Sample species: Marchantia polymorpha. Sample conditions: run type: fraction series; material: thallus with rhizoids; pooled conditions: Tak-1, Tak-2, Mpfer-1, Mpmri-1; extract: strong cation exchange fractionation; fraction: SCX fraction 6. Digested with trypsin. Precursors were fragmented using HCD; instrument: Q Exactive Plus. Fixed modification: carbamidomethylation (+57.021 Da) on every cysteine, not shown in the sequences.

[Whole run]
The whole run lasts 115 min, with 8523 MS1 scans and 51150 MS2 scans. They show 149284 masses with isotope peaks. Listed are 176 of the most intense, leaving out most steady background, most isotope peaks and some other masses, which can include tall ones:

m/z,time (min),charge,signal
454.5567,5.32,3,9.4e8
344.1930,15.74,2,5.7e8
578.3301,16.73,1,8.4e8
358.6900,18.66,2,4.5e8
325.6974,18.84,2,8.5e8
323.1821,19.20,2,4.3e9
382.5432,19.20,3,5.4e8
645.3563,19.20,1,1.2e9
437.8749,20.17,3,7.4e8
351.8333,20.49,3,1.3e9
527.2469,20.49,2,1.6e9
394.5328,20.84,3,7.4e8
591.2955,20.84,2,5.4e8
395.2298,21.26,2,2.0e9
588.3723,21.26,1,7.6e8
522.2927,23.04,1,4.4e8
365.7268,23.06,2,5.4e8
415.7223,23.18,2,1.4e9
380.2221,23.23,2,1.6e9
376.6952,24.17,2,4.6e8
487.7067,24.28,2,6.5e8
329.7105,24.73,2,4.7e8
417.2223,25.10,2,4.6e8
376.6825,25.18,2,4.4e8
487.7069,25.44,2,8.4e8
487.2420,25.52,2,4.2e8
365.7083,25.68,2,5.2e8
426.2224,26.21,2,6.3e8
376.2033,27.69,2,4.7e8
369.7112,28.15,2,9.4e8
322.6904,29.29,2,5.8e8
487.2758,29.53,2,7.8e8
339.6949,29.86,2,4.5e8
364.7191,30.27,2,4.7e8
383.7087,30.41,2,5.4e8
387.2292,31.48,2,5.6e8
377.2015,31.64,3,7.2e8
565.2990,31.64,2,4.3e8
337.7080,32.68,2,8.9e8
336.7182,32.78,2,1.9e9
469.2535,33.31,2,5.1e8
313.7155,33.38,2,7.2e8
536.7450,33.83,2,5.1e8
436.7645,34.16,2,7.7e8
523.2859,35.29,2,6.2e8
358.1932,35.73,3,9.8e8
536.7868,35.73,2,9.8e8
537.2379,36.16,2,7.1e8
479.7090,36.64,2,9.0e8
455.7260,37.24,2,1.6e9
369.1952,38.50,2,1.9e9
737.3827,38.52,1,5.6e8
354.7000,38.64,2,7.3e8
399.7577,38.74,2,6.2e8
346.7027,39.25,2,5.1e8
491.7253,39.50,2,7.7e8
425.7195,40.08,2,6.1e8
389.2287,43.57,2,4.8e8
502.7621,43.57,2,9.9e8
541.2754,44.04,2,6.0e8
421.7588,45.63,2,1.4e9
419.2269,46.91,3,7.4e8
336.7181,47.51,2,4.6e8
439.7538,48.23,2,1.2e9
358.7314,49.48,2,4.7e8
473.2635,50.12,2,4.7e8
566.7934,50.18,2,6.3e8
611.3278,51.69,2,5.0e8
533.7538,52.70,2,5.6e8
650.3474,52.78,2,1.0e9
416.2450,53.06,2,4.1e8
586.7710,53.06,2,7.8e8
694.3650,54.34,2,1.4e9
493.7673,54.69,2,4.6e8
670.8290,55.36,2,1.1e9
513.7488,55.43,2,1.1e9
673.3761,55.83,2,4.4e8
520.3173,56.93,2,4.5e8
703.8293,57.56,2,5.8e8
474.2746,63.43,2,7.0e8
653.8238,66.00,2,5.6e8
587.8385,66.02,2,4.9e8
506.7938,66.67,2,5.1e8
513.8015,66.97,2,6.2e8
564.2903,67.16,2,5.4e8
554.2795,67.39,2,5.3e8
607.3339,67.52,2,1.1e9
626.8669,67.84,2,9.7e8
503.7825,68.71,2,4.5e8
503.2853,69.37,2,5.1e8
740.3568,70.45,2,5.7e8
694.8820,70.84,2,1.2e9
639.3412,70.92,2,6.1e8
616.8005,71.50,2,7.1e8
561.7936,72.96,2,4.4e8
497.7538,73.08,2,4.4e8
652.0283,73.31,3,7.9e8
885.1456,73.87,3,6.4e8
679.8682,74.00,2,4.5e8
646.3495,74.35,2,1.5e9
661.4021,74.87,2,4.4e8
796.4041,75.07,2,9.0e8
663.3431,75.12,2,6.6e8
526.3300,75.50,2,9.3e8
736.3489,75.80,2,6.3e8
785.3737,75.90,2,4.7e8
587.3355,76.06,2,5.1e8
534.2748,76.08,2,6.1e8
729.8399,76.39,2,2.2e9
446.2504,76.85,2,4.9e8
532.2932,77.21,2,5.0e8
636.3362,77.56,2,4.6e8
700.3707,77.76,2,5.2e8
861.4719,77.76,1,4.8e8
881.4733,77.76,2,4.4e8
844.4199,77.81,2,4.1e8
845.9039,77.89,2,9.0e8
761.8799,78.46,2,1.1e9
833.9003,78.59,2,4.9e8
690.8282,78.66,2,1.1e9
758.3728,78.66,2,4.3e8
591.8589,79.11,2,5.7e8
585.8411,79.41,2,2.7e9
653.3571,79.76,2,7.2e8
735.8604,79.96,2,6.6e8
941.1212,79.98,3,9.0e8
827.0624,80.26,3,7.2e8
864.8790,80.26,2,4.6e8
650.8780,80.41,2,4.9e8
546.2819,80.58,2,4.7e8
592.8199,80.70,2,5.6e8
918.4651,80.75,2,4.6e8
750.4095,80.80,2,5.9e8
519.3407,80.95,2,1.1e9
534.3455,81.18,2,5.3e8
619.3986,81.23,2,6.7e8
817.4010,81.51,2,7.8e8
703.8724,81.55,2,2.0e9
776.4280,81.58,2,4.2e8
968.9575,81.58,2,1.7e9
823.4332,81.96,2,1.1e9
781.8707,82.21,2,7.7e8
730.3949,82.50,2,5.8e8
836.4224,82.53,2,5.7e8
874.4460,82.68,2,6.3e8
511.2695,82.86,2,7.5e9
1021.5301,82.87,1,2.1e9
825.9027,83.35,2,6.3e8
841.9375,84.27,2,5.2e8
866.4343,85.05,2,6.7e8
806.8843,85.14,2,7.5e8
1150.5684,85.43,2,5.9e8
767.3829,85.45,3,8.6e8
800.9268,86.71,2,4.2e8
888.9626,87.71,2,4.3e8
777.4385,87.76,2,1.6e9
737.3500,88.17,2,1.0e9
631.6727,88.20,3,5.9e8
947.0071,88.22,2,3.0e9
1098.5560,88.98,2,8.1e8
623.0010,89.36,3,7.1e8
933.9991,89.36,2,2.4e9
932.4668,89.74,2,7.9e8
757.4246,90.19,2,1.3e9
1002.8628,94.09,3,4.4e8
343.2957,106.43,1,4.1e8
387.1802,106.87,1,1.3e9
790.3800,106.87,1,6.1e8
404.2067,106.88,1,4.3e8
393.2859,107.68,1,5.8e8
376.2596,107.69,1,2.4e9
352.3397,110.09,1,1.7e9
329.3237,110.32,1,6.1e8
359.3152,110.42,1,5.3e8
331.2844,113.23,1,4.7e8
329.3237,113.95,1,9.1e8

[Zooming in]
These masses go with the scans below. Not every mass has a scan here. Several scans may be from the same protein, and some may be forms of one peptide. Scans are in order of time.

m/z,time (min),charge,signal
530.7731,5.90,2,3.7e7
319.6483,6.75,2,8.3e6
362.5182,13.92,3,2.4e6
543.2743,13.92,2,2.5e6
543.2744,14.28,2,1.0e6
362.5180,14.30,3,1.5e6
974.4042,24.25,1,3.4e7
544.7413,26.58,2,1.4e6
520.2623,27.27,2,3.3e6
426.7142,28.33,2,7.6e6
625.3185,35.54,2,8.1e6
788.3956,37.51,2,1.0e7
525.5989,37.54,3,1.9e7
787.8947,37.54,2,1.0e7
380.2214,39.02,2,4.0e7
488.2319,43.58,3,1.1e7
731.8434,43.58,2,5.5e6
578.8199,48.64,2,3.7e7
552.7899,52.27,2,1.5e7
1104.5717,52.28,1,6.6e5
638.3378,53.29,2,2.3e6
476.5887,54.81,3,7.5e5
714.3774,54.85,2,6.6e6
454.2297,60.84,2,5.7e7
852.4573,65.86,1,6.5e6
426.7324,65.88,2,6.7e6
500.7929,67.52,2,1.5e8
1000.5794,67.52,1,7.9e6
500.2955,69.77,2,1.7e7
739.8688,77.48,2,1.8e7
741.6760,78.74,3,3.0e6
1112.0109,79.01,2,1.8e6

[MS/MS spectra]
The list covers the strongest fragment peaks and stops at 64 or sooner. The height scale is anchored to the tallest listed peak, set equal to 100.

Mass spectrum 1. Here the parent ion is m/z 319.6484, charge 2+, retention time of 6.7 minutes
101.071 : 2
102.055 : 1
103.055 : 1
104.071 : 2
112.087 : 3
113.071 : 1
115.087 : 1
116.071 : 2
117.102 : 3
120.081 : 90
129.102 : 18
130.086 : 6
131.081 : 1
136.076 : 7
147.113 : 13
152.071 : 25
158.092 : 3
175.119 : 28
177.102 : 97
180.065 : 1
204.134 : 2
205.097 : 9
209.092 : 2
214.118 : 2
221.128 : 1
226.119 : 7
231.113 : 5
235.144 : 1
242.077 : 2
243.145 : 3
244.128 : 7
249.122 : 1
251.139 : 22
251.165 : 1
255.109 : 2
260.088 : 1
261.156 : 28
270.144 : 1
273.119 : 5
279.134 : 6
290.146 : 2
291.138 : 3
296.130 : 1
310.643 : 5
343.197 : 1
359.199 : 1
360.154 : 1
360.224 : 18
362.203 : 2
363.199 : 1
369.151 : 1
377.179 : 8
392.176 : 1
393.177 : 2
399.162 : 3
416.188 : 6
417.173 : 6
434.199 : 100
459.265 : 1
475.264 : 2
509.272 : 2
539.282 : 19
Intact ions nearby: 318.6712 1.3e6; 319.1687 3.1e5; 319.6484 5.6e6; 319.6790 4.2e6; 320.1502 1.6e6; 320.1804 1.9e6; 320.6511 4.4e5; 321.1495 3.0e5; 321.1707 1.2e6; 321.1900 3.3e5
Interpreted peaks: no assignments
Peptide: no reliable match

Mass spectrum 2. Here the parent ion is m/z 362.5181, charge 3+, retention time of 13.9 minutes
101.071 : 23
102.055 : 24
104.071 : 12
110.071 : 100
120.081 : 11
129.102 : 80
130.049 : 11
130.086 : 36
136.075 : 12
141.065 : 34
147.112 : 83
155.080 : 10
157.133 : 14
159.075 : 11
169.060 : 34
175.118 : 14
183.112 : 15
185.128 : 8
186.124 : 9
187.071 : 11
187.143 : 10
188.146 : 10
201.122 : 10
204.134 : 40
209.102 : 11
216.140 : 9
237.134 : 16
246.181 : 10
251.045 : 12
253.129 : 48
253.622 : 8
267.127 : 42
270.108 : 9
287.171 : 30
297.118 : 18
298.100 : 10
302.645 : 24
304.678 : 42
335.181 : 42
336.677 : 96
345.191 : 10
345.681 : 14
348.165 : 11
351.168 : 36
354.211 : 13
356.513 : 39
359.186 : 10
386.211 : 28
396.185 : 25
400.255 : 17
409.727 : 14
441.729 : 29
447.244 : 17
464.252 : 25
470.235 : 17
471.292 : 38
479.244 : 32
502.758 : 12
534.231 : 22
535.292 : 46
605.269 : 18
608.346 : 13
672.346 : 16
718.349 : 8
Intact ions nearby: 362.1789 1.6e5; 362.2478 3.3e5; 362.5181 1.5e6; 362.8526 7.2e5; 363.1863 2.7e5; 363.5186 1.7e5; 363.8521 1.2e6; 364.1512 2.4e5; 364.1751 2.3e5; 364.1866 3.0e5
Interpreted peaks:
m/z 147.11: y1
m/z 204.13: y2
m/z 351.17: y3
m/z 464.25: y4
m/z 535.29: y5
m/z 672.35: y6
m/z 336.68: y6^2
m/z 386.21: y7^2
m/z 479.24: y9^2
m/z 129.10: y1-H2O
m/z 130.09: y1-NH3
m/z 186.12: y2-H2O
m/z 287.17: y3-CH4SO
m/z 400.26: y4-CH4SO
m/z 471.29: y5-CH4SO
m/z 608.35: y6-CH4SO
m/z 304.68: y6-CH4SO^2
m/z 354.21: y7-CH4SO^2
m/z 441.73: y8-H2O^2
m/z 447.24: y9-CH4SO^2
m/z 470.24: y9-H2O^2
m/z 169.06: b2-NH3
m/z 297.12: b3-H2O
m/z 298.10: b3-NH3
m/z 396.19: b4-H2O
m/z 534.23: b5-NH3
m/z 267.13: b5-H2O^2
m/z 605.27: b6-NH3
m/z 302.65: b6-H2O^2
m/z 718.35: b7-NH3
m/z 359.19: b7-H2O^2
m/z 101.07: a1
m/z 356.51: p-H2O^3
m/z 157.13: internal-AI-CO
m/z 159.08: internal-GE-CO
m/z 185.13: internal-AI
m/z 187.07: internal-GE
m/z 209.10: internal-HA
m/z 237.13: internal-VH
m/z 102.06: immonium E
m/z 110.07: immonium H
Peptide: QGEVHAIM[Oxidation]GK
Certainty: confident
Not ruled out: nothing close

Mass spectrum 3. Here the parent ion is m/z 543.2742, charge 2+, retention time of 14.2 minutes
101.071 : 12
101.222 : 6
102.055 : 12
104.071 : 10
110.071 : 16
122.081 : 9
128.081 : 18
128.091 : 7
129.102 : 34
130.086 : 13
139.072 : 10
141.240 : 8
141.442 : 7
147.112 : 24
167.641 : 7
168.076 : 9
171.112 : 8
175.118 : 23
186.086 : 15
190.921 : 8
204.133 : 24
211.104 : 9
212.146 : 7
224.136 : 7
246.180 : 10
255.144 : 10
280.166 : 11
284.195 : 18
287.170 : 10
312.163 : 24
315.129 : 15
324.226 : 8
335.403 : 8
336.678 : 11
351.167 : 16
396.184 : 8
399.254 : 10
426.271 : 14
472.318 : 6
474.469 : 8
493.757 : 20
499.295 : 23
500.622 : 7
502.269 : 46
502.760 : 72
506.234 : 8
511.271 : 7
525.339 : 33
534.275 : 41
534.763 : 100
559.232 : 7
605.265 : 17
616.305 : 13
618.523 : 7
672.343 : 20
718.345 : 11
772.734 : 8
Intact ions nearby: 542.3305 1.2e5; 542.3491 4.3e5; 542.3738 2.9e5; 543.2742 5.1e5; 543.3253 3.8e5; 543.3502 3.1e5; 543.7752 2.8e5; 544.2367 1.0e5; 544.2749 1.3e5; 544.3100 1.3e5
The same neutral mass as scan 2, in a different charge state and at about the same time. Recurring here: scan 2's y1, y2, y3, y6 and y6^2.
Interpreted peaks:
m/z 147.11: y1
m/z 204.13: y2
m/z 351.17: y3
m/z 672.34: y6
m/z 336.68: y6^2
m/z 186.09: b2
m/z 315.13: b3
m/z 129.10: y1-H2O
m/z 130.09: y1-NH3
m/z 287.17: y3-CH4SO
m/z 168.08: b2-H2O
m/z 396.18: b4-H2O
m/z 605.27: b6-NH3
m/z 718.35: b7-NH3
m/z 101.07: a1
m/z 511.27: p-CH4SO^2
m/z 534.76: p-NH3^2
m/z 102.06: immonium E
m/z 110.07: immonium H
Peptide: QGEVHAIM[Oxidation]GK
Certainty: confident
Not ruled out: nothing close

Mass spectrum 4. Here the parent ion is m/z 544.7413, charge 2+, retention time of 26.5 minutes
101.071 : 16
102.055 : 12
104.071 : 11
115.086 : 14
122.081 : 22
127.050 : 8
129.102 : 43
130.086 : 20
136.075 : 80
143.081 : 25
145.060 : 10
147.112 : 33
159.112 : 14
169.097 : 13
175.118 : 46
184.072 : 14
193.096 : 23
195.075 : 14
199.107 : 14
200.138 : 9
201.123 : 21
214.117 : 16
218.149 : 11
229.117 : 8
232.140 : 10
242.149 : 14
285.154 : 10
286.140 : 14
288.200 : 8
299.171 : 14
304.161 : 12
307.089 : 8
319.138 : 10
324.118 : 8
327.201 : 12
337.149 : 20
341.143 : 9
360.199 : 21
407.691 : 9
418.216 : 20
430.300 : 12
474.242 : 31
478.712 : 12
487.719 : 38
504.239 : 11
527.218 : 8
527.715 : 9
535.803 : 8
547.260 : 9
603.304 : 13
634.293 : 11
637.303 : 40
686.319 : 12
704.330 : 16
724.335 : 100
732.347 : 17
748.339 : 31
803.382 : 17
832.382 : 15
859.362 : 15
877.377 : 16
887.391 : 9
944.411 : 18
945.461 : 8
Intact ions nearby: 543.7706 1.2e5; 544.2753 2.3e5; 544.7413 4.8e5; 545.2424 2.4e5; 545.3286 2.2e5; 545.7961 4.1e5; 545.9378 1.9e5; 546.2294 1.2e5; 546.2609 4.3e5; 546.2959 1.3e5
Interpreted peaks:
m/z 175.12: y1
m/z 418.22: y3
m/z 547.26: y4
m/z 634.29: y5
m/z 748.34: y6
m/z 877.38: y7
m/z 487.72: y8^2
m/z 341.14: b3
m/z 859.36: y7-H2O
m/z 478.71: y8-H2O^2
m/z 195.08: b2-NH3
m/z 324.12: b3-NH3
m/z 102.06: immonium E
Peptide: NPENSEGWR
Certainty: confident
Not ruled out: nothing close

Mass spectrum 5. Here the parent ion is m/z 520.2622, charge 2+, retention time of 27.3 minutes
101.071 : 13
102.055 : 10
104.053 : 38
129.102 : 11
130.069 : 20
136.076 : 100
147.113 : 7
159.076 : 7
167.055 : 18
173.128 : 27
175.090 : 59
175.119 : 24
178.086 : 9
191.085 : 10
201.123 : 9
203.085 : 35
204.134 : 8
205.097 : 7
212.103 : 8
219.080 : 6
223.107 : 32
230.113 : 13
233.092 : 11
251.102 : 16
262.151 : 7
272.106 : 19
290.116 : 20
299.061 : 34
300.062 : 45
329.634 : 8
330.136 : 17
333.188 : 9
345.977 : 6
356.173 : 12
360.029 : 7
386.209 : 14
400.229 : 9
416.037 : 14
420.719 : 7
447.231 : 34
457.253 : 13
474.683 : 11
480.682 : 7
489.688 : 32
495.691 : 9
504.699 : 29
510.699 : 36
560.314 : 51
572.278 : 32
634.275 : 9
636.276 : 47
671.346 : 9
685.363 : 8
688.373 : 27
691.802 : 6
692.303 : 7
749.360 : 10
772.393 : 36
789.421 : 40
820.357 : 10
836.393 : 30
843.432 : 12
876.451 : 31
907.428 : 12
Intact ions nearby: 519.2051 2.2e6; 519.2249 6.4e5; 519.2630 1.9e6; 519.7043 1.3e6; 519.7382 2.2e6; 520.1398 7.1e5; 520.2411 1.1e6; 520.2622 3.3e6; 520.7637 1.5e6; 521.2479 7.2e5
Interpreted peaks:
m/z 175.12: y1
m/z 262.15: y2
m/z 333.19: y3
m/z 447.23: y4
m/z 560.31: y5
m/z 688.37: y6
m/z 789.42: y7
m/z 876.45: y8
m/z 251.10: b2
m/z 671.35: y6-NH3
m/z 772.39: y7-NH3
m/z 386.21: y7-H2O^2
m/z 233.09: b2-H2O
m/z 223.11: a2
m/z 101.07: immonium Q
m/z 136.08: immonium Y
Peptide: YSTQLNASR
Certainty: confident
Not ruled out: nothing close

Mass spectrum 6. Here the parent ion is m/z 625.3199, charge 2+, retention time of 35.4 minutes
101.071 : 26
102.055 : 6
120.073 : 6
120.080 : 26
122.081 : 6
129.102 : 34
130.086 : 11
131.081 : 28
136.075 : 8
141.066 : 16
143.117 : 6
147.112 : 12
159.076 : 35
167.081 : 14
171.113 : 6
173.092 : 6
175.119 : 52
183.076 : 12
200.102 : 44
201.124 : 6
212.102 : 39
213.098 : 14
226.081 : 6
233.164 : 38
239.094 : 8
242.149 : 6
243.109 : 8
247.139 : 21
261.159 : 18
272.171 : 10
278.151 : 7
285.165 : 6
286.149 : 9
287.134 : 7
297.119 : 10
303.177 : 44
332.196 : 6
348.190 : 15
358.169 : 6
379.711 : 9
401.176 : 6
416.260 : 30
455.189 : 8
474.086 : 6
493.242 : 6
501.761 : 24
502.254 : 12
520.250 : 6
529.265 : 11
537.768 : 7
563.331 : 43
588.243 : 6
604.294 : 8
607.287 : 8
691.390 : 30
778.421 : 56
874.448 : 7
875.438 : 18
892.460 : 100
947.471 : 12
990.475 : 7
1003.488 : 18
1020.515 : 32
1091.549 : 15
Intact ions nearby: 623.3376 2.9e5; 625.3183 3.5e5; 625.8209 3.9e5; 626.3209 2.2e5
Interpreted peaks:
m/z 175.12: y1
m/z 303.18: y2
m/z 416.26: y3
m/z 563.33: y4
m/z 691.39: y5
m/z 778.42: y6
m/z 892.46: y7
m/z 1020.52: y8
m/z 1091.55: y9
m/z 159.08: b2
m/z 358.17: b4
m/z 947.47: b9
m/z 285.17: y2-H2O
m/z 286.15: y2-NH3
m/z 874.45: y7-H2O
m/z 875.44: y7-NH3
m/z 1003.49: y8-NH3
m/z 501.76: y8-H2O^2
m/z 502.25: y8-NH3^2
m/z 537.77: y9-NH3^2
m/z 141.07: b2-H2O
m/z 212.10: b3-H2O
m/z 455.19: b5-NH3
m/z 131.08: a2
m/z 200.10: internal-AQ
m/z 233.16: internal-FL-CO
m/z 242.15: internal-LQ
m/z 243.11: internal-QN
m/z 261.16: internal-FL
m/z 287.13: internal-SAQ
m/z 401.18: internal-SAQN
m/z 101.07: immonium Q
m/z 120.08: immonium F
Peptide: ASAQNSQFLQR
Certainty: confident
Not ruled out: nothing close

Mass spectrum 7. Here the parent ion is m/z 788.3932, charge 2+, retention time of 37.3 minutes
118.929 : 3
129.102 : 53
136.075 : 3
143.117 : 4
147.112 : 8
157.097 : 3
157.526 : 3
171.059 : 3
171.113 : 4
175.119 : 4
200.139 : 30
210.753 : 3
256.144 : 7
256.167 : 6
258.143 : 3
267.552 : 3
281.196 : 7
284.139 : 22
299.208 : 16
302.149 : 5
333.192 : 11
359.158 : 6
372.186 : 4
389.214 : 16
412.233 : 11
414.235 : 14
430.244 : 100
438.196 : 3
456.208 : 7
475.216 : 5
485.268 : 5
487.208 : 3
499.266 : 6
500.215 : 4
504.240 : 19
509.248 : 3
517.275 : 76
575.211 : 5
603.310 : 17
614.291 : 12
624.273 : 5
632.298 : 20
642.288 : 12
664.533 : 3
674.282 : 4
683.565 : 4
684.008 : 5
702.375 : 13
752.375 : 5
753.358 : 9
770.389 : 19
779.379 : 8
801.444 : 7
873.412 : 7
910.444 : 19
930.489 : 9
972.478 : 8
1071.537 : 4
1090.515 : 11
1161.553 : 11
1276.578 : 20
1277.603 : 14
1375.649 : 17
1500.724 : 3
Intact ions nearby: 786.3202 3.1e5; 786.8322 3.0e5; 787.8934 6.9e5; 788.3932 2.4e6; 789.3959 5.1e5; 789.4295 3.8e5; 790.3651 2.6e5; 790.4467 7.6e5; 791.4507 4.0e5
Interpreted peaks:
m/z 147.11: y1
m/z 389.21: y3
m/z 504.24: y4
m/z 603.31: y5
m/z 702.38: y6
m/z 801.44: y7
m/z 930.49: y8
m/z 1090.52: y9
m/z 1161.55: y10
m/z 1276.58: y11
m/z 1375.65: y12
m/z 752.38: y13^2
m/z 200.14: b2
m/z 299.21: b3
m/z 414.24: b4
m/z 485.27: b5
m/z 873.41: b8
m/z 972.48: b9
m/z 1071.54: b10
m/z 129.10: y1-H2O
m/z 258.14: y2-NH3
m/z 372.19: y3-NH3
m/z 487.21: y4-NH3
m/z 281.20: b3-H2O
m/z 779.38: p-NH3^2
Peptide: AKVDACEVVVDNQK at M+1
Certainty: fairly confident
Not ruled out: nothing close

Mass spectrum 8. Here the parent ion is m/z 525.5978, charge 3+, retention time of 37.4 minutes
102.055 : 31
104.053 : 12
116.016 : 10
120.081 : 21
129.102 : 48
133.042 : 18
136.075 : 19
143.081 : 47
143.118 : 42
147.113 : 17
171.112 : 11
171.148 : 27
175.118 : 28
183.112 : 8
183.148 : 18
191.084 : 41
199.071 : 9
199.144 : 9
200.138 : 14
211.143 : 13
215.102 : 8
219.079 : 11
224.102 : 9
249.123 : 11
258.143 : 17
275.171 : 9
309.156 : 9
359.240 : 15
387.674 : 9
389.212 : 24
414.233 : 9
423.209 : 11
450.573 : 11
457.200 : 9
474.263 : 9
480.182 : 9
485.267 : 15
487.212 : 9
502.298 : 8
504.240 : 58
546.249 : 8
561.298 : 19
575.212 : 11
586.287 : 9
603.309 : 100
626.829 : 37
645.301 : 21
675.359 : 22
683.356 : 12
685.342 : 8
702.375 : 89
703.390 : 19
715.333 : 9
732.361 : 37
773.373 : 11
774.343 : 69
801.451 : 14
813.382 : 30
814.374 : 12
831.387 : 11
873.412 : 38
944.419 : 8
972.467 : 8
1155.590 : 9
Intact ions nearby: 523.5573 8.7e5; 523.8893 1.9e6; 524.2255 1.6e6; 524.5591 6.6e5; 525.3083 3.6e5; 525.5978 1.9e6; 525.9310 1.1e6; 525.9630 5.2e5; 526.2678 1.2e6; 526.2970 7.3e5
Interpreted peaks:
m/z 147.11: y1
m/z 275.17: y2
m/z 389.21: y3
m/z 504.24: y4
m/z 603.31: y5
m/z 702.38: y6
m/z 801.45: y7
m/z 200.14: b2
m/z 414.23: b4
m/z 485.27: b5
m/z 645.30: b6
m/z 774.34: b7
m/z 387.67: b7^2
m/z 873.41: b8
m/z 129.10: y1-H2O
m/z 258.14: y2-NH3
m/z 487.21: y4-NH3
m/z 586.29: y5-NH3
m/z 183.11: b2-NH3
m/z 171.15: internal-VV-CO
m/z 199.14: internal-VV
m/z 215.10: internal-VD
m/z 457.20: internal-VDNQ
m/z 102.06: immonium E
m/z 133.04: immonium C(cam)
Peptide: AKVDACEVVVDNQK
Certainty: confident
Not ruled out: nothing close

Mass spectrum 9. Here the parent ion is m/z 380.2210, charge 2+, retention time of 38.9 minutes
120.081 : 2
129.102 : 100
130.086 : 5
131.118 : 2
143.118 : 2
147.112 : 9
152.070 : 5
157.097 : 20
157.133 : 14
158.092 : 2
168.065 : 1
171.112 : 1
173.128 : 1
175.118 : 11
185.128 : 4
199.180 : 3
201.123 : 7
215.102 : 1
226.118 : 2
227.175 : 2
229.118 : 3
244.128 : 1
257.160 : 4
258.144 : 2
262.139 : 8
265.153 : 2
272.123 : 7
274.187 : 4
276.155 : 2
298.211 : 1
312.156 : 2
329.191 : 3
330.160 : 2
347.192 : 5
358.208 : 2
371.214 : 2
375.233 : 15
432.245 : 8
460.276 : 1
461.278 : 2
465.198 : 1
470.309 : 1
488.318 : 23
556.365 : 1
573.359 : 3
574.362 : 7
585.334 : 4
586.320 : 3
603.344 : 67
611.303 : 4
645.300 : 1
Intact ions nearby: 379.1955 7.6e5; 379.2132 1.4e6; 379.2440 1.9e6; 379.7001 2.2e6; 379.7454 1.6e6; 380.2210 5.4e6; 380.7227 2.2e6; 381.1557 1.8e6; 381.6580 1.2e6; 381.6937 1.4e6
Interpreted peaks:
m/z 175.12: y1
m/z 274.19: y2
m/z 375.23: y3
m/z 488.32: y4
m/z 603.34: y5
m/z 157.10: b2
m/z 272.12: b3
m/z 158.09: y1-NH3
m/z 257.16: y2-NH3
m/z 358.21: y3-NH3
m/z 470.31: y4-H2O
m/z 586.32: y5-NH3
m/z 129.10: a2
m/z 244.13: a3
m/z 371.21: p-H2O^2
m/z 173.13: internal-TV-CO
m/z 201.12: internal-TV
m/z 215.10: internal-VD
m/z 229.12: internal-DL
Peptide: GVDLTVR
Certainty: confident
Not ruled out: nothing close
Likely co-fragmented peptide: AILIAEK (2+), giving y1 147.11, b2 185.13, y2 276.16, b3 298.21, y3 347.19, y4 460.28, y5 573.36

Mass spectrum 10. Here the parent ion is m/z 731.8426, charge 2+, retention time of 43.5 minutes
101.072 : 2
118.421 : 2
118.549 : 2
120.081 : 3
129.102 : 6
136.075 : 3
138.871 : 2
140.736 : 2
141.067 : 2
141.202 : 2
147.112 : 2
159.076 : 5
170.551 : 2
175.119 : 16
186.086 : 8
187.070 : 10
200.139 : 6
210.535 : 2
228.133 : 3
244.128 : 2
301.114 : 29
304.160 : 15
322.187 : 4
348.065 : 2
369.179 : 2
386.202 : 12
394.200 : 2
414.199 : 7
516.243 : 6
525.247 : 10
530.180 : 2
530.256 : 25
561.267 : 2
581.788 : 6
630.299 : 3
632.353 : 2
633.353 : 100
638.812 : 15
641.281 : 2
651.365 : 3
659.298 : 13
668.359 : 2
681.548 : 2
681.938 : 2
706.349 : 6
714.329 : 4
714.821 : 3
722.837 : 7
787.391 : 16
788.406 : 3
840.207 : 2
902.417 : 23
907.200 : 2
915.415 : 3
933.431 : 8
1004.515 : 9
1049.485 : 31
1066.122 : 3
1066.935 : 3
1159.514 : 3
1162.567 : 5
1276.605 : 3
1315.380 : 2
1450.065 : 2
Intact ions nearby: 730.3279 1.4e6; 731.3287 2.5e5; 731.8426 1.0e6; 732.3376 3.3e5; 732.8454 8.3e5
Interpreted peaks:
m/z 175.12: y1
m/z 304.16: y2
m/z 530.26: y4
m/z 659.30: y5
m/z 787.39: y6
m/z 394.20: y6^2
m/z 902.42: y7
m/z 1049.49: y8
m/z 525.25: y8^2
m/z 1162.57: y9
m/z 581.79: y9^2
m/z 1276.61: y10
m/z 638.81: y10^2
m/z 187.07: b2
m/z 301.11: b3
m/z 414.20: b4
m/z 561.27: b5
m/z 933.43: b8
m/z 1159.51: b10
m/z 641.28: y5-H2O
m/z 516.24: y8-H2O^2
m/z 630.30: y10-NH3^2
m/z 915.42: b8-H2O
m/z 159.08: a2
m/z 386.20: a4
m/z 722.84: p-H2O^2
m/z 200.14: internal-NL-CO
m/z 228.13: internal-NL
m/z 244.13: internal-DK
m/z 120.08: immonium F
Peptide: GENLFDKEPEER
Certainty: confident
Not ruled out: nothing close

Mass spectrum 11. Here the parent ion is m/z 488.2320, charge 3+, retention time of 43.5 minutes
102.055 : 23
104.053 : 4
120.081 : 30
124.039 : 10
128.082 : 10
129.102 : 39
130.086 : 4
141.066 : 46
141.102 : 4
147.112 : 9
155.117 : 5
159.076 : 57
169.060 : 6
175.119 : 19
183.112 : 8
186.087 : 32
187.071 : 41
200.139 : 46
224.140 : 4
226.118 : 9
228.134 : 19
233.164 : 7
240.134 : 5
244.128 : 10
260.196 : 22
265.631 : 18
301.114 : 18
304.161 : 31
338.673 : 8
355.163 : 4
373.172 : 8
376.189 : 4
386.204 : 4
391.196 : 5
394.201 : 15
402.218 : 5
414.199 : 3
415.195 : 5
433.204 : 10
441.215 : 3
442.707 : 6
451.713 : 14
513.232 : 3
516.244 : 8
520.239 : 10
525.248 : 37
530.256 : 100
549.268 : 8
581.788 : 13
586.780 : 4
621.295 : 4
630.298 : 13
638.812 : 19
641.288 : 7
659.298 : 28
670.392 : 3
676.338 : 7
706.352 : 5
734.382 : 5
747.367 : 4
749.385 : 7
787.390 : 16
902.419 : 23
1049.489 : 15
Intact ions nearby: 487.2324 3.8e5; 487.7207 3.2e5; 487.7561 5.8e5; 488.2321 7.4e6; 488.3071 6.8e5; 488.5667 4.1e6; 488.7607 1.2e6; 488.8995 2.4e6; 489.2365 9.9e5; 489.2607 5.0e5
Same neutral mass as scan 10, in a different charge state and at about the same time. Shared peaks include scan 10's y5, y6, y6^2, y7, y8, y8^2, y9^2 and y10^2.
Interpreted peaks:
m/z 175.12: y1
m/z 304.16: y2
m/z 433.20: y3
m/z 530.26: y4
m/z 265.63: y4^2
m/z 659.30: y5
m/z 787.39: y6
m/z 394.20: y6^2
m/z 902.42: y7
m/z 451.71: y7^2
m/z 1049.49: y8
m/z 525.25: y8^2
m/z 581.79: y9^2
m/z 638.81: y10^2
m/z 187.07: b2
m/z 301.11: b3
m/z 414.20: b4
m/z 415.20: y3-H2O
m/z 513.23: y4-NH3
m/z 641.29: y5-H2O
m/z 442.71: y7-H2O^2
m/z 516.24: y8-H2O^2
m/z 630.30: y10-NH3^2
m/z 169.06: b2-H2O
m/z 159.08: a2
m/z 386.20: a4
m/z 200.14: internal-NL-CO
m/z 228.13: internal-NL
m/z 244.13: internal-DK
m/z 355.16: internal-DKE-H2O
m/z 373.17: internal-DKE
m/z 376.19: internal-LFD
m/z 391.20: internal-FDK
m/z 520.24: internal-FDKE
m/z 102.06: immonium E
m/z 120.08: immonium F
Peptide: GENLFDKEPEER
Certainty: confident
Not ruled out: nothing close

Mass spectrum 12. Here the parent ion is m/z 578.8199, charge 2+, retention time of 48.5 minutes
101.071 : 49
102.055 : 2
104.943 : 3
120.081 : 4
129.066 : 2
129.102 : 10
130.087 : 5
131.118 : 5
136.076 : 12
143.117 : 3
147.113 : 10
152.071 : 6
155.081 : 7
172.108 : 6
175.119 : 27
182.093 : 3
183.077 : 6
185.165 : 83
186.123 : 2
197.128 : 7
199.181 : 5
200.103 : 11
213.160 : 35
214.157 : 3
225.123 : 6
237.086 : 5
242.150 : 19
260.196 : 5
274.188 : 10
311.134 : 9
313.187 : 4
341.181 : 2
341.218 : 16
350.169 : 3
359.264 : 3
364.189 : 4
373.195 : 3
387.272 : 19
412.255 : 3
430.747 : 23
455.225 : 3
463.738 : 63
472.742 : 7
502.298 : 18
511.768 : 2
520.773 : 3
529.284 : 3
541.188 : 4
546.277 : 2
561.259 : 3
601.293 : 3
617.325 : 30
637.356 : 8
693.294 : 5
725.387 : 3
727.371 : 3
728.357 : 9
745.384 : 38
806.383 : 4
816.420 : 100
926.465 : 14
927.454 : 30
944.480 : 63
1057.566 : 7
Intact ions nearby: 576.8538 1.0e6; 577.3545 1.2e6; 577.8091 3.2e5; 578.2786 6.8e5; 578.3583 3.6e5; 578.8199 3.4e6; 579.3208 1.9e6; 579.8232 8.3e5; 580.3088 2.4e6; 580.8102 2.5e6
Interpreted peaks:
m/z 175.12: y1
m/z 274.19: y2
m/z 387.27: y3
m/z 502.30: y4
m/z 617.33: y5
m/z 745.38: y6
m/z 373.20: y6^2
m/z 816.42: y7
m/z 944.48: y8
m/z 472.74: y8^2
m/z 1057.57: y9
m/z 529.28: y9^2
m/z 213.16: b2
m/z 341.22: b3
m/z 412.26: b4
m/z 727.37: y6-H2O
m/z 728.36: y6-NH3
m/z 364.19: y6-H2O^2
m/z 926.47: y8-H2O
m/z 927.45: y8-NH3
m/z 463.74: y8-H2O^2
m/z 520.77: y9-NH3^2
m/z 185.17: a2
m/z 172.11: internal-QA-CO
m/z 200.10: internal-QA
m/z 214.16: internal-LQ-CO
m/z 242.15: internal-LQ
m/z 313.19: internal-LQA
m/z 101.07: immonium Q
Peptide: VLQAQDDLVR
Certainty: confident
Not ruled out: nothing close

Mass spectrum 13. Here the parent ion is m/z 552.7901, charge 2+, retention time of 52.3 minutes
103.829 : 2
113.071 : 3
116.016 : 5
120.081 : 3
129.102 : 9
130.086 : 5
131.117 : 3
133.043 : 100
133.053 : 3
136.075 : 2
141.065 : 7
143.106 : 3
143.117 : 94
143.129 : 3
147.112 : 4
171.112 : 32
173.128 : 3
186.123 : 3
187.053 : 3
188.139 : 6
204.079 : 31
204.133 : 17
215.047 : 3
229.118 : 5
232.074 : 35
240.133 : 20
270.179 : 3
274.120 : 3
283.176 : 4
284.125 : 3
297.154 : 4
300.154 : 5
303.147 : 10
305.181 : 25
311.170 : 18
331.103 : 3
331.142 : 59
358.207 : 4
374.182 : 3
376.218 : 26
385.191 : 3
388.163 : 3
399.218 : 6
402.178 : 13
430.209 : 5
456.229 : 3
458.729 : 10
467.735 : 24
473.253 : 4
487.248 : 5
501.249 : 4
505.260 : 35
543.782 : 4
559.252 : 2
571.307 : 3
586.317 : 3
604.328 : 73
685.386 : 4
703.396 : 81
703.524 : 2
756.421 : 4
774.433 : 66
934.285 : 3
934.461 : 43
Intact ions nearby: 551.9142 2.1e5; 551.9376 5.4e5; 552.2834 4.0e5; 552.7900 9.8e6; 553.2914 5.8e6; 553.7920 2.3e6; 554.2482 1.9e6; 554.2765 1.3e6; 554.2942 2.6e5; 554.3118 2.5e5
Interpreted peaks:
m/z 147.11: y1
m/z 204.13: y2
m/z 305.18: y3
m/z 376.22: y4
m/z 505.26: y5
m/z 604.33: y6
m/z 703.40: y7
m/z 774.43: y8
m/z 934.46: y9
m/z 467.74: y9^2
m/z 171.11: b2
m/z 331.14: b3
m/z 402.18: b4
m/z 501.25: b5
m/z 129.10: y1-H2O
m/z 130.09: y1-NH3
m/z 186.12: y2-H2O
m/z 358.21: y4-H2O
m/z 487.25: y5-H2O
m/z 586.32: y6-H2O
m/z 685.39: y7-H2O
m/z 756.42: y8-H2O
m/z 458.73: y9-H2O^2
m/z 143.12: a2
m/z 303.15: a3
m/z 374.18: a4
m/z 473.25: a5
m/z 543.78: p-H2O^2
m/z 204.08: internal-CA-CO
m/z 229.12: internal-VE
m/z 232.07: internal-CA
m/z 270.18: internal-AVV
m/z 274.12: internal-LC
m/z 300.15: internal-VEA
m/z 430.21: internal-CAVV
m/z 133.04: immonium C(cam)
Peptide: GLCAVVEATGK
Certainty: confident
Not ruled out: nothing close

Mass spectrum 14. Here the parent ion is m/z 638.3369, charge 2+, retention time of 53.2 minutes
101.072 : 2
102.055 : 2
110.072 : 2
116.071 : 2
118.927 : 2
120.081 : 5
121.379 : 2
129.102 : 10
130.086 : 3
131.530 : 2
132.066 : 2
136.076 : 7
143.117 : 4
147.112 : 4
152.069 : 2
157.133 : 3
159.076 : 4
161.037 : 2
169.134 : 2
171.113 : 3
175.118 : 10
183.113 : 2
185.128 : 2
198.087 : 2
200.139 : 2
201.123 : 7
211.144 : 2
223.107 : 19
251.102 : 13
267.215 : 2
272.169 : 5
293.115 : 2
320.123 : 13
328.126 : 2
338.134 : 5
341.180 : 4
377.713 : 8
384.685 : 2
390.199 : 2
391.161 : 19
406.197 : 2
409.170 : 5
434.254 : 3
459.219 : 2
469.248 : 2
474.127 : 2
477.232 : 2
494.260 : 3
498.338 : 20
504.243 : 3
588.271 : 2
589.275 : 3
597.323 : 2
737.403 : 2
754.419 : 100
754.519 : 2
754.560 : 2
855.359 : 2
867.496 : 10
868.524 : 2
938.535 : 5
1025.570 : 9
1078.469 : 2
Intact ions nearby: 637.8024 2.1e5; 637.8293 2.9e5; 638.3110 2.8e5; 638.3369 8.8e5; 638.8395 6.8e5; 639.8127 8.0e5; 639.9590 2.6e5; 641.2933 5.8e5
Interpreted peaks:
m/z 175.12: y1
m/z 272.17: y2
m/z 754.42: y7
m/z 377.71: y7^2
m/z 867.50: y8
m/z 434.25: y8^2
m/z 938.54: y9
m/z 1025.57: y10
m/z 251.10: b2
m/z 338.13: b3
m/z 409.17: b4
m/z 320.12: b3-H2O
m/z 391.16: b4-H2O
m/z 504.24: b5-H2O
m/z 223.11: a2
m/z 157.13: internal-AL-CO
m/z 159.08: internal-SA
m/z 185.13: internal-AL
m/z 211.14: internal-LP
m/z 101.07: immonium Q
m/z 136.08: immonium Y
Peptide: SYSALPASQVPR
Certainty: confident
Not ruled out: nothing close

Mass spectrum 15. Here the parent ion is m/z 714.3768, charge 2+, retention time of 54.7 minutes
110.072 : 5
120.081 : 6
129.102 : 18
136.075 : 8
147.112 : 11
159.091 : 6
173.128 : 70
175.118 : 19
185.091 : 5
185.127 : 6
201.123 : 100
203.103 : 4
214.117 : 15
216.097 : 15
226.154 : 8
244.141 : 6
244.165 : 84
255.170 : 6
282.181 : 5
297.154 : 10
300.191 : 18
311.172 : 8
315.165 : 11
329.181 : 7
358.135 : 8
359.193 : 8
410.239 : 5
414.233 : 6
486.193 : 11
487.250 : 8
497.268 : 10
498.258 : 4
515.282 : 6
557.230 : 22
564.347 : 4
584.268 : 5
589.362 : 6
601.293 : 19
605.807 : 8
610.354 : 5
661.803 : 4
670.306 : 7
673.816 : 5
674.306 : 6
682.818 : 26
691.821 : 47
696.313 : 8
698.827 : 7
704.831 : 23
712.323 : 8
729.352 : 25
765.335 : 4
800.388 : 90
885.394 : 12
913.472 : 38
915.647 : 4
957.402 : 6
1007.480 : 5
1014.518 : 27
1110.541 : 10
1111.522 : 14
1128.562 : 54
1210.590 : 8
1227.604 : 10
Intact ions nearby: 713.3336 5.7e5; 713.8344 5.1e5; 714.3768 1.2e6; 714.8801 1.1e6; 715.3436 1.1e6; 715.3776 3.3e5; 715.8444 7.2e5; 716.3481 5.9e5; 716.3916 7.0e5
Interpreted peaks:
m/z 147.11: y1
m/z 244.17: y2
m/z 359.19: y3
m/z 487.25: y4
m/z 601.29: y5
m/z 729.35: y6
m/z 800.39: y7
m/z 913.47: y8
m/z 1014.52: y9
m/z 1128.56: y10
m/z 201.12: b2
m/z 300.19: b3
m/z 414.23: b4
m/z 515.28: b5
m/z 129.10: y1-H2O
m/z 226.15: y2-H2O
m/z 584.27: y5-NH3
m/z 712.32: y6-NH3
m/z 605.81: y11-NH3^2
m/z 282.18: b3-H2O
m/z 497.27: b5-H2O
m/z 498.26: b5-NH3
m/z 610.35: b6-H2O
m/z 173.13: a2
m/z 185.13: internal-LA
m/z 214.12: internal-VN
m/z 216.10: internal-NT
m/z 297.15: internal-VNT-H2O
m/z 311.17: internal-NTL-H2O
m/z 315.17: internal-VNT
m/z 329.18: internal-NTL
m/z 358.14: internal-NQD
m/z 486.19: internal-QNQD
Peptide: SLVNTLAQNQDPK
Certainty: confident
Not ruled out: nothing close

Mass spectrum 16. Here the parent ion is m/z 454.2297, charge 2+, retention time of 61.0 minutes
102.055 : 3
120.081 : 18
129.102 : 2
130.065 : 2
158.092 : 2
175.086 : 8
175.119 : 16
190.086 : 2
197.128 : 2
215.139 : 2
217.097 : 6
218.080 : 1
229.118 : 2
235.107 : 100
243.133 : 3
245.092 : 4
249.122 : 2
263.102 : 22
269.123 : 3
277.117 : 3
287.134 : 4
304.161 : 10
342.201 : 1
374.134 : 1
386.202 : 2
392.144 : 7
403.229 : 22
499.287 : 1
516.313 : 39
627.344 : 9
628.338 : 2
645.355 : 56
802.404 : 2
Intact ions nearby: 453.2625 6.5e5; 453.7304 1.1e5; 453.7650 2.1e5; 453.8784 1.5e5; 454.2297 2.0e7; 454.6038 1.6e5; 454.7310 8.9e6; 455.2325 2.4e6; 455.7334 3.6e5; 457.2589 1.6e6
Interpreted peaks:
m/z 175.12: y1
m/z 304.16: y2
m/z 403.23: y3
m/z 516.31: y4
m/z 645.36: y5
m/z 263.10: b2
m/z 392.14: b3
m/z 158.09: y1-NH3
m/z 287.13: y2-NH3
m/z 386.20: y3-NH3
m/z 499.29: y4-NH3
m/z 627.34: y5-H2O
m/z 245.09: b2-H2O
m/z 374.13: b3-H2O
m/z 235.11: a2
m/z 215.14: internal-EL-CO
m/z 229.12: internal-VE
m/z 243.13: internal-EL
m/z 249.12: internal-FE-CO
m/z 277.12: internal-FE
m/z 342.20: internal-ELV
m/z 102.06: immonium E
m/z 120.08: immonium F
Peptide: DFELVER
Certainty: confident
Not ruled out: nothing close

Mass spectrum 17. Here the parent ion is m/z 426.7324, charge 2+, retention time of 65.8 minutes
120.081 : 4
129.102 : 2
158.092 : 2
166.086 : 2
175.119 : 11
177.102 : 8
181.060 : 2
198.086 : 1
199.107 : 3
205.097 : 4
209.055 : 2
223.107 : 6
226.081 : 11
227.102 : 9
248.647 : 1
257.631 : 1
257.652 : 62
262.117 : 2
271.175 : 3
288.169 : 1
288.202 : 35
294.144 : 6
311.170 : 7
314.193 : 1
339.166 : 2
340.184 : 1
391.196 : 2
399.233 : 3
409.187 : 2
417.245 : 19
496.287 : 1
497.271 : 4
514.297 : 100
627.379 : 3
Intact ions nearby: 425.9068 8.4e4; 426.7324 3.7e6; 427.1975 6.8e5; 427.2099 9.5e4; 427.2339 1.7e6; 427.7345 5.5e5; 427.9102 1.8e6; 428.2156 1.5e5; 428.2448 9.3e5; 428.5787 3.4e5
Interpreted peaks:
m/z 175.12: y1
m/z 288.20: y2
m/z 417.25: y3
m/z 514.30: y4
m/z 257.65: y4^2
m/z 627.38: y5
m/z 314.19: y5^2
m/z 226.08: b2
m/z 339.17: b3
m/z 158.09: y1-NH3
m/z 271.18: y2-NH3
m/z 399.23: y3-H2O
m/z 496.29: y4-H2O
m/z 497.27: y4-NH3
m/z 248.65: y4-H2O^2
m/z 209.06: b2-NH3
m/z 198.09: a2
m/z 311.17: a3
m/z 199.11: internal-PE-CO
m/z 227.10: internal-PE
m/z 340.18: internal-LPE
Peptide: [Gln->pyro-Glu]-QNLPEIR
Certainty: confident
Not ruled out: nothing close

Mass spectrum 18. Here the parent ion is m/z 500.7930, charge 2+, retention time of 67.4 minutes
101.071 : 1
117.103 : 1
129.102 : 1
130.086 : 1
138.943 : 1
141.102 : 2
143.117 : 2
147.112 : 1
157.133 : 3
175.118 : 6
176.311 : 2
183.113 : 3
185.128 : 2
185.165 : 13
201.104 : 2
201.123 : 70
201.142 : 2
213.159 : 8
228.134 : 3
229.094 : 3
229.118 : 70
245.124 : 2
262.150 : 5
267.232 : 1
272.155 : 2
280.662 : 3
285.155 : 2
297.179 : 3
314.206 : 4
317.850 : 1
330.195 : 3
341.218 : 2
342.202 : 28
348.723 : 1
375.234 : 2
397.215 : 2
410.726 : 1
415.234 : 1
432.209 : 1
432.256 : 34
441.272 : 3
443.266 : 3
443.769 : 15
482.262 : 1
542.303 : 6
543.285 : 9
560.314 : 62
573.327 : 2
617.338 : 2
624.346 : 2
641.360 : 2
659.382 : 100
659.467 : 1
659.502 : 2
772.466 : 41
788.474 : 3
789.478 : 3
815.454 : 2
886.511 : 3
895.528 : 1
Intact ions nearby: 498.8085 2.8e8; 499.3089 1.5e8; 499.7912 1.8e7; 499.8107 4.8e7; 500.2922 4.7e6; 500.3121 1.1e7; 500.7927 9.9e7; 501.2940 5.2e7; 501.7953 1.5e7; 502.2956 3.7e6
Interpreted peaks:
m/z 175.12: y1
m/z 262.15: y2
m/z 375.23: y3
m/z 432.26: y4
m/z 560.31: y5
m/z 280.66: y5^2
m/z 659.38: y6
m/z 330.20: y6^2
m/z 772.47: y7
m/z 229.12: b2
m/z 342.20: b3
m/z 441.27: b4
m/z 245.12: y2-NH3
m/z 415.23: y4-NH3
m/z 542.30: y5-H2O
m/z 543.29: y5-NH3
m/z 201.12: a2
m/z 314.21: a3
m/z 185.17: internal-IV-CO
m/z 213.16: internal-IV
m/z 228.13: internal-VQ
m/z 285.16: internal-VQG
m/z 341.22: internal-IVQ
m/z 101.07: immonium Q
Peptide: DLIVQGLSR
Certainty: confident
Not ruled out: nothing close

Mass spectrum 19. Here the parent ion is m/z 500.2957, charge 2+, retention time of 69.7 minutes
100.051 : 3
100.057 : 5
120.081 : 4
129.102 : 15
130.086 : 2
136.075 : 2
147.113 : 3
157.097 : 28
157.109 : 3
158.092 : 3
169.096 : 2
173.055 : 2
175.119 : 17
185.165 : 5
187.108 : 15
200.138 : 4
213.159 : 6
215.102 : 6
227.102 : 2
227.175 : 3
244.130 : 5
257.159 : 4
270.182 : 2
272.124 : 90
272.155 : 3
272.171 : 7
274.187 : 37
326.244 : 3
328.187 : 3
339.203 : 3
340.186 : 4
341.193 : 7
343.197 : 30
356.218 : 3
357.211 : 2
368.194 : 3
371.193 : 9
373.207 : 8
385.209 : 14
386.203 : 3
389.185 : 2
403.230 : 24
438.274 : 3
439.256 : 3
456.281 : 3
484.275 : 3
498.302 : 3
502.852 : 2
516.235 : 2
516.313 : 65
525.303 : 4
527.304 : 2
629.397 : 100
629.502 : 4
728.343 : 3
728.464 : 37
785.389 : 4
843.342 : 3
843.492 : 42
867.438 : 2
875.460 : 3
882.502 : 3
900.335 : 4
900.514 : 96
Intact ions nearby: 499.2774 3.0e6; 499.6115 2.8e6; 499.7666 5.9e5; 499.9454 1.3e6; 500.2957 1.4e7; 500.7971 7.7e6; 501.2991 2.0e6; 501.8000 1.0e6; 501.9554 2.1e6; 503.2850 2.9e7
Interpreted peaks:
m/z 175.12: y1
m/z 274.19: y2
m/z 403.23: y3
m/z 516.31: y4
m/z 629.40: y5
m/z 728.46: y6
m/z 843.49: y7
m/z 900.51: y8
m/z 157.10: b2
m/z 272.12: b3
m/z 371.19: b4
m/z 484.28: b5
m/z 157.11: y1-H2O
m/z 158.09: y1-NH3
m/z 257.16: y2-NH3
m/z 386.20: y3-NH3
m/z 498.30: y4-H2O
m/z 882.50: y8-H2O
m/z 129.10: a2
m/z 244.13: a3
m/z 343.20: a4
m/z 456.28: a5
m/z 173.06: internal-GD
m/z 185.17: internal-VL-CO
m/z 187.11: internal-DV-CO
m/z 213.16: internal-VL
m/z 215.10: internal-DV
m/z 227.18: internal-LL
m/z 326.24: internal-VLL
m/z 328.19: internal-DVL
m/z 356.22: internal-LLE
m/z 385.21: internal-GDVL
Peptide: VGDVLLEVR
Certainty: confident
Not ruled out: nothing close

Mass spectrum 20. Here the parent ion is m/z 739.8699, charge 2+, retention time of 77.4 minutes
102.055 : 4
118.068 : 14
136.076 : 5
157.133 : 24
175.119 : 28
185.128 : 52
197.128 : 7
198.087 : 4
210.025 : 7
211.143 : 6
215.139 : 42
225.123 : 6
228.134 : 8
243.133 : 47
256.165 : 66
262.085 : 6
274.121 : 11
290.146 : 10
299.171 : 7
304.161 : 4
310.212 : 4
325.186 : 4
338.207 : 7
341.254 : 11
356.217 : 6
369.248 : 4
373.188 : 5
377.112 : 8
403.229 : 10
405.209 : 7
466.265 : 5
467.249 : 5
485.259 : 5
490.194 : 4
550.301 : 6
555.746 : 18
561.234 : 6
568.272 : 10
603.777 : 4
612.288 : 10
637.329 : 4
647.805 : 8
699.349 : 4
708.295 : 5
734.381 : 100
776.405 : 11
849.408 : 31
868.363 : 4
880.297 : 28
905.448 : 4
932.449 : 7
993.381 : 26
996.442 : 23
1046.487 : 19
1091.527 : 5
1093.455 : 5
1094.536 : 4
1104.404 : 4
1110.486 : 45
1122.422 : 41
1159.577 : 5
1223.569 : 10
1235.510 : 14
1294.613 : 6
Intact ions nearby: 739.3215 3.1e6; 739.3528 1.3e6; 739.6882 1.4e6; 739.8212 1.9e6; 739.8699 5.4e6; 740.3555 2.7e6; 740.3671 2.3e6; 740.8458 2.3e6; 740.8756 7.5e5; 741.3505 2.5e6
Interpreted peaks:
m/z 175.12: y1
m/z 290.15: y2
m/z 403.23: y3
m/z 550.30: y4
m/z 637.33: y5
m/z 734.38: y6
m/z 849.41: y7
m/z 996.44: y8
m/z 1110.49: y9
m/z 555.75: y9^2
m/z 1223.57: y10
m/z 612.29: y10^2
m/z 1294.61: y11
m/z 647.81: y11^2
m/z 185.13: b2
m/z 256.17: b3
m/z 369.25: b4
m/z 932.45: y8-CH4SO
m/z 1046.49: y9-CH4SO
m/z 1093.46: y9-NH3
m/z 1159.58: y10-CH4SO
m/z 603.78: y10-NH3^2
m/z 466.27: b5-NH3
m/z 157.13: a2
m/z 341.25: a4
m/z 228.13: internal-LN
m/z 262.09: internal-NM[Oxidation]
m/z 299.17: internal-ALN
m/z 377.11: internal-NM[Oxidation]D
m/z 490.19: internal-LNM[Oxidation]D
Peptide: LAALNM[Oxidation]DPSFLDR
Certainty: confident
Not ruled out: nothing close

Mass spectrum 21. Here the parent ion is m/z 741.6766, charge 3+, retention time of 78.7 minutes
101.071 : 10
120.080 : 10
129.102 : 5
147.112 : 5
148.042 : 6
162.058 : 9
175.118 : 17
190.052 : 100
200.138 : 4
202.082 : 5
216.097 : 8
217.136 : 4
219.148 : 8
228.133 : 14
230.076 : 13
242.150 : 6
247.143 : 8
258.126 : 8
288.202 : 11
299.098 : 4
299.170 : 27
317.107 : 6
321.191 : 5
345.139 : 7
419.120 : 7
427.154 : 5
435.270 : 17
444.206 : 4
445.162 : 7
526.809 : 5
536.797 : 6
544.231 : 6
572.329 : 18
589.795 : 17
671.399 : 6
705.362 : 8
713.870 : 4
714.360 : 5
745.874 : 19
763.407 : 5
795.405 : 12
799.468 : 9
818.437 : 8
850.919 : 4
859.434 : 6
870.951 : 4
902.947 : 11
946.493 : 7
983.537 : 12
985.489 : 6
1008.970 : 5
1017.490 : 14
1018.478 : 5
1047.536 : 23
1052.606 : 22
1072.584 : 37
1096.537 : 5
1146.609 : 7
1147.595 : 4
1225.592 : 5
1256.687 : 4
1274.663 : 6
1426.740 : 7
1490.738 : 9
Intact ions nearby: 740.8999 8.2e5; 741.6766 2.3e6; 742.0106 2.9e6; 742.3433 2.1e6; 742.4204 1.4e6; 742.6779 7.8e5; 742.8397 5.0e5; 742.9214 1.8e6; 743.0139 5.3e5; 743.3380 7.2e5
Interpreted peaks:
m/z 175.12: y1
m/z 288.20: y2
m/z 435.27: y3
m/z 572.33: y4
m/z 671.40: y5
m/z 818.44: y6
m/z 946.49: y7
m/z 1047.54: y8
m/z 1146.61: y9
m/z 1274.66: y10
m/z 1490.74: y12
m/z 745.87: y12^2
m/z 795.41: y13^2
m/z 859.43: y14^2
m/z 902.95: y15^2
m/z 1017.49: y17^2
m/z 190.05: b1
m/z 419.12: b3
m/z 983.54: y8-CH4SO
m/z 1426.74: y12-CH4SO
m/z 713.87: y12-CH4SO^2
m/z 763.41: y13-CH4SO^2
m/z 850.92: y14-NH3^2
m/z 870.95: y15-CH4SO^2
m/z 985.49: y17-CH4SO^2
m/z 1008.97: y17-NH3^2
m/z 162.06: a1
m/z 200.14: internal-QV-CO
m/z 202.08: internal-ND-CO
m/z 216.10: internal-SQ
m/z 228.13: internal-QV
m/z 230.08: internal-ND
m/z 299.10: internal-NDS-H2O
m/z 317.11: internal-NDS
m/z 345.14: internal-SEQ
m/z 444.21: internal-QVSE
m/z 101.07: immonium Q
m/z 120.08: immonium F
Peptide: [Acetyl]-M[Oxidation]NDSQVSEQVTQM[Oxidation]VHFIR
Certainty: confident
Not ruled out: nothing close

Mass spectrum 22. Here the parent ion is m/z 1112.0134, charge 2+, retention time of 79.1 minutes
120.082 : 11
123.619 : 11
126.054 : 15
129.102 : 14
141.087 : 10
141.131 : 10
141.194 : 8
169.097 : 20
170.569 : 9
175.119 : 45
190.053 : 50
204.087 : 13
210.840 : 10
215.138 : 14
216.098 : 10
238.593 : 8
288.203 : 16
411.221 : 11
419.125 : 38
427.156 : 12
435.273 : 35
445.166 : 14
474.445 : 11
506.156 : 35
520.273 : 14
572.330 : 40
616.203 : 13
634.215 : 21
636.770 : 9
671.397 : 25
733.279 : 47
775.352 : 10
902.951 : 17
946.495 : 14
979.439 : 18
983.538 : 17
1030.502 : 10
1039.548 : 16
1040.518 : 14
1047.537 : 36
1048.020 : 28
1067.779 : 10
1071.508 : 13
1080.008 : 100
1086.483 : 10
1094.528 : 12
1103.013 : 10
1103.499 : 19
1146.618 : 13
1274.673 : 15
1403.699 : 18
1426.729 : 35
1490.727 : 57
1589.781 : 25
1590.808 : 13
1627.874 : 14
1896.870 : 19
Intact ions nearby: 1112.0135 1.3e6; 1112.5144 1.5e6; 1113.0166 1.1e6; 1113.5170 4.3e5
Same neutral mass as scan 21, at another charge and at about the same time. The peaks in common include that scan's y4, y5, y7, y8, y9, y10, y12 and y15^2.
Interpreted peaks:
m/z 175.12: y1
m/z 288.20: y2
m/z 435.27: y3
m/z 572.33: y4
m/z 671.40: y5
m/z 946.50: y7
m/z 1047.54: y8
m/z 1146.62: y9
m/z 1274.67: y10
m/z 1403.70: y11
m/z 1490.73: y12
m/z 1589.78: y13
m/z 902.95: y15^2
m/z 190.05: b1
m/z 419.13: b3
m/z 506.16: b4
m/z 634.22: b5
m/z 733.28: b6
m/z 983.54: y8-CH4SO
m/z 1030.50: y8-NH3
m/z 616.20: b5-H2O
m/z 1080.01: p-CH4SO^2
m/z 1103.01: p-H2O^2
m/z 1103.50: p-NH3^2
m/z 216.10: internal-SQ
m/z 445.17: internal-NDSQ
m/z 120.08: immonium F
Peptide: [Acetyl]-M[Oxidation]NDSQVSEQVTQM[Oxidation]VHFIR
Certainty: confident
Not ruled out: nothing close

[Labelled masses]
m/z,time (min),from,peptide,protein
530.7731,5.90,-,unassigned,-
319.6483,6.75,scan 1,unassigned,-
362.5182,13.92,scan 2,QGEVHAIM[Oxidation]GK,ABC transporter domain-containing protein (A0A176W6Z8)
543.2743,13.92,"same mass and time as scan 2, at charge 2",QGEVHAIM[Oxidation]GK,ABC transporter domain-containing protein (A0A176W6Z8)
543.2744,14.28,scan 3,QGEVHAIM[Oxidation]GK,ABC transporter domain-containing protein (A0A176W6Z8)
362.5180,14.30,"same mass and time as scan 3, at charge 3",QGEVHAIM[Oxidation]GK,ABC transporter domain-containing protein (A0A176W6Z8)
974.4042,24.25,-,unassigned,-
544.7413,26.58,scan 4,NPENSEGWR,Uncharacterized protein (A0A176WCY1)
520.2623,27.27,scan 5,YSTQLNASR,V-type proton ATPase subunit E (A0A176VF51)
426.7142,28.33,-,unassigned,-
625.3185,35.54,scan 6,ASAQNSQFLQR,Uncharacterized protein (A0A176WCY1)
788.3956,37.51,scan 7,AKVDACEVVVDNQK at M+1,V-type proton ATPase subunit E (A0A176VF51)
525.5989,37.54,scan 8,AKVDACEVVVDNQK,V-type proton ATPase subunit E (A0A176VF51)
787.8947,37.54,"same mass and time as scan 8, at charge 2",AKVDACEVVVDNQK,V-type proton ATPase subunit E (A0A176VF51)
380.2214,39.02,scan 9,GVDLTVR,ABC transporter domain-containing protein (A0A176W6Z8)
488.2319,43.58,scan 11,GENLFDKEPEER,ABC transporter domain-containing protein (A0A176W6Z8)
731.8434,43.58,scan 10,GENLFDKEPEER,ABC transporter domain-containing protein (A0A176W6Z8)
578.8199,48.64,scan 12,VLQAQDDLVR,V-type proton ATPase subunit E (A0A176VF51)
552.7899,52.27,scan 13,GLCAVVEATGK,ABC transporter domain-containing protein (A0A176W6Z8)
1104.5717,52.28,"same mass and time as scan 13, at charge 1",GLCAVVEATGK,ABC transporter domain-containing protein (A0A176W6Z8)
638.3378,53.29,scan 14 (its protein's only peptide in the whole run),SYSALPASQVPR,Pectate lyase (A0A176WT29) (rests on one peptide)
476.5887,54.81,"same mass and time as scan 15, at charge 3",SLVNTLAQNQDPK,Uncharacterized protein (A0A176WCY1)
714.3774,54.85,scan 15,SLVNTLAQNQDPK,Uncharacterized protein (A0A176WCY1)
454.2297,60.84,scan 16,DFELVER,V-type proton ATPase subunit E (A0A176VF51)
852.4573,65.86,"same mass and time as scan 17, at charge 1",[Gln->pyro-Glu]-QNLPEIR,V-type proton ATPase subunit E (A0A176VF51)
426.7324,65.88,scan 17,[Gln->pyro-Glu]-QNLPEIR,V-type proton ATPase subunit E (A0A176VF51)
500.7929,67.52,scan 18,DLIVQGLSR,V-type proton ATPase subunit E (A0A176VF51)
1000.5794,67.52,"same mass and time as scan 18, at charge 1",DLIVQGLSR,V-type proton ATPase subunit E (A0A176VF51)
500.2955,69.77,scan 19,VGDVLLEVR,ABC transporter domain-containing protein (A0A176W6Z8)
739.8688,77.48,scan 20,LAALNM[Oxidation]DPSFLDR,ABC transporter domain-containing protein (A0A176W6Z8)
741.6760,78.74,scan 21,[Acetyl]-M[Oxidation]NDSQVSEQVTQM[Oxidation]VHFIR,a variant or close relative of V-type proton ATPase subunit E (A0A176VF51)
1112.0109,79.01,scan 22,[Acetyl]-M[Oxidation]NDSQVSEQVTQM[Oxidation]VHFIR,a variant or close relative of V-type proton ATPase subunit E (A0A176VF51)

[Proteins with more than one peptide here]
- Scans 2, 3, 9, 10, 11, 13, 19 and 20: 6 peptides of ABC transporter domain-containing protein (AXG93_638s1440, A0A176W6Z8). These scans cover residues 105-124, 129-145, 174-185 and 238-250 of its 358 residues.
- Scans 4, 6 and 15: 3 peptides of Uncharacterized protein (AXG93_885s1090, A0A176WCY1). These scans cover residues 82-92, 320-332 and 513-521 of its 753 residues.
- Scans 5, 7, 8, 12, 16, 17, 18, 21 and 22: 7 peptides of V-type proton ATPase subunit E (AXG93_2742s1030, A0A176VF51) or of its close relatives.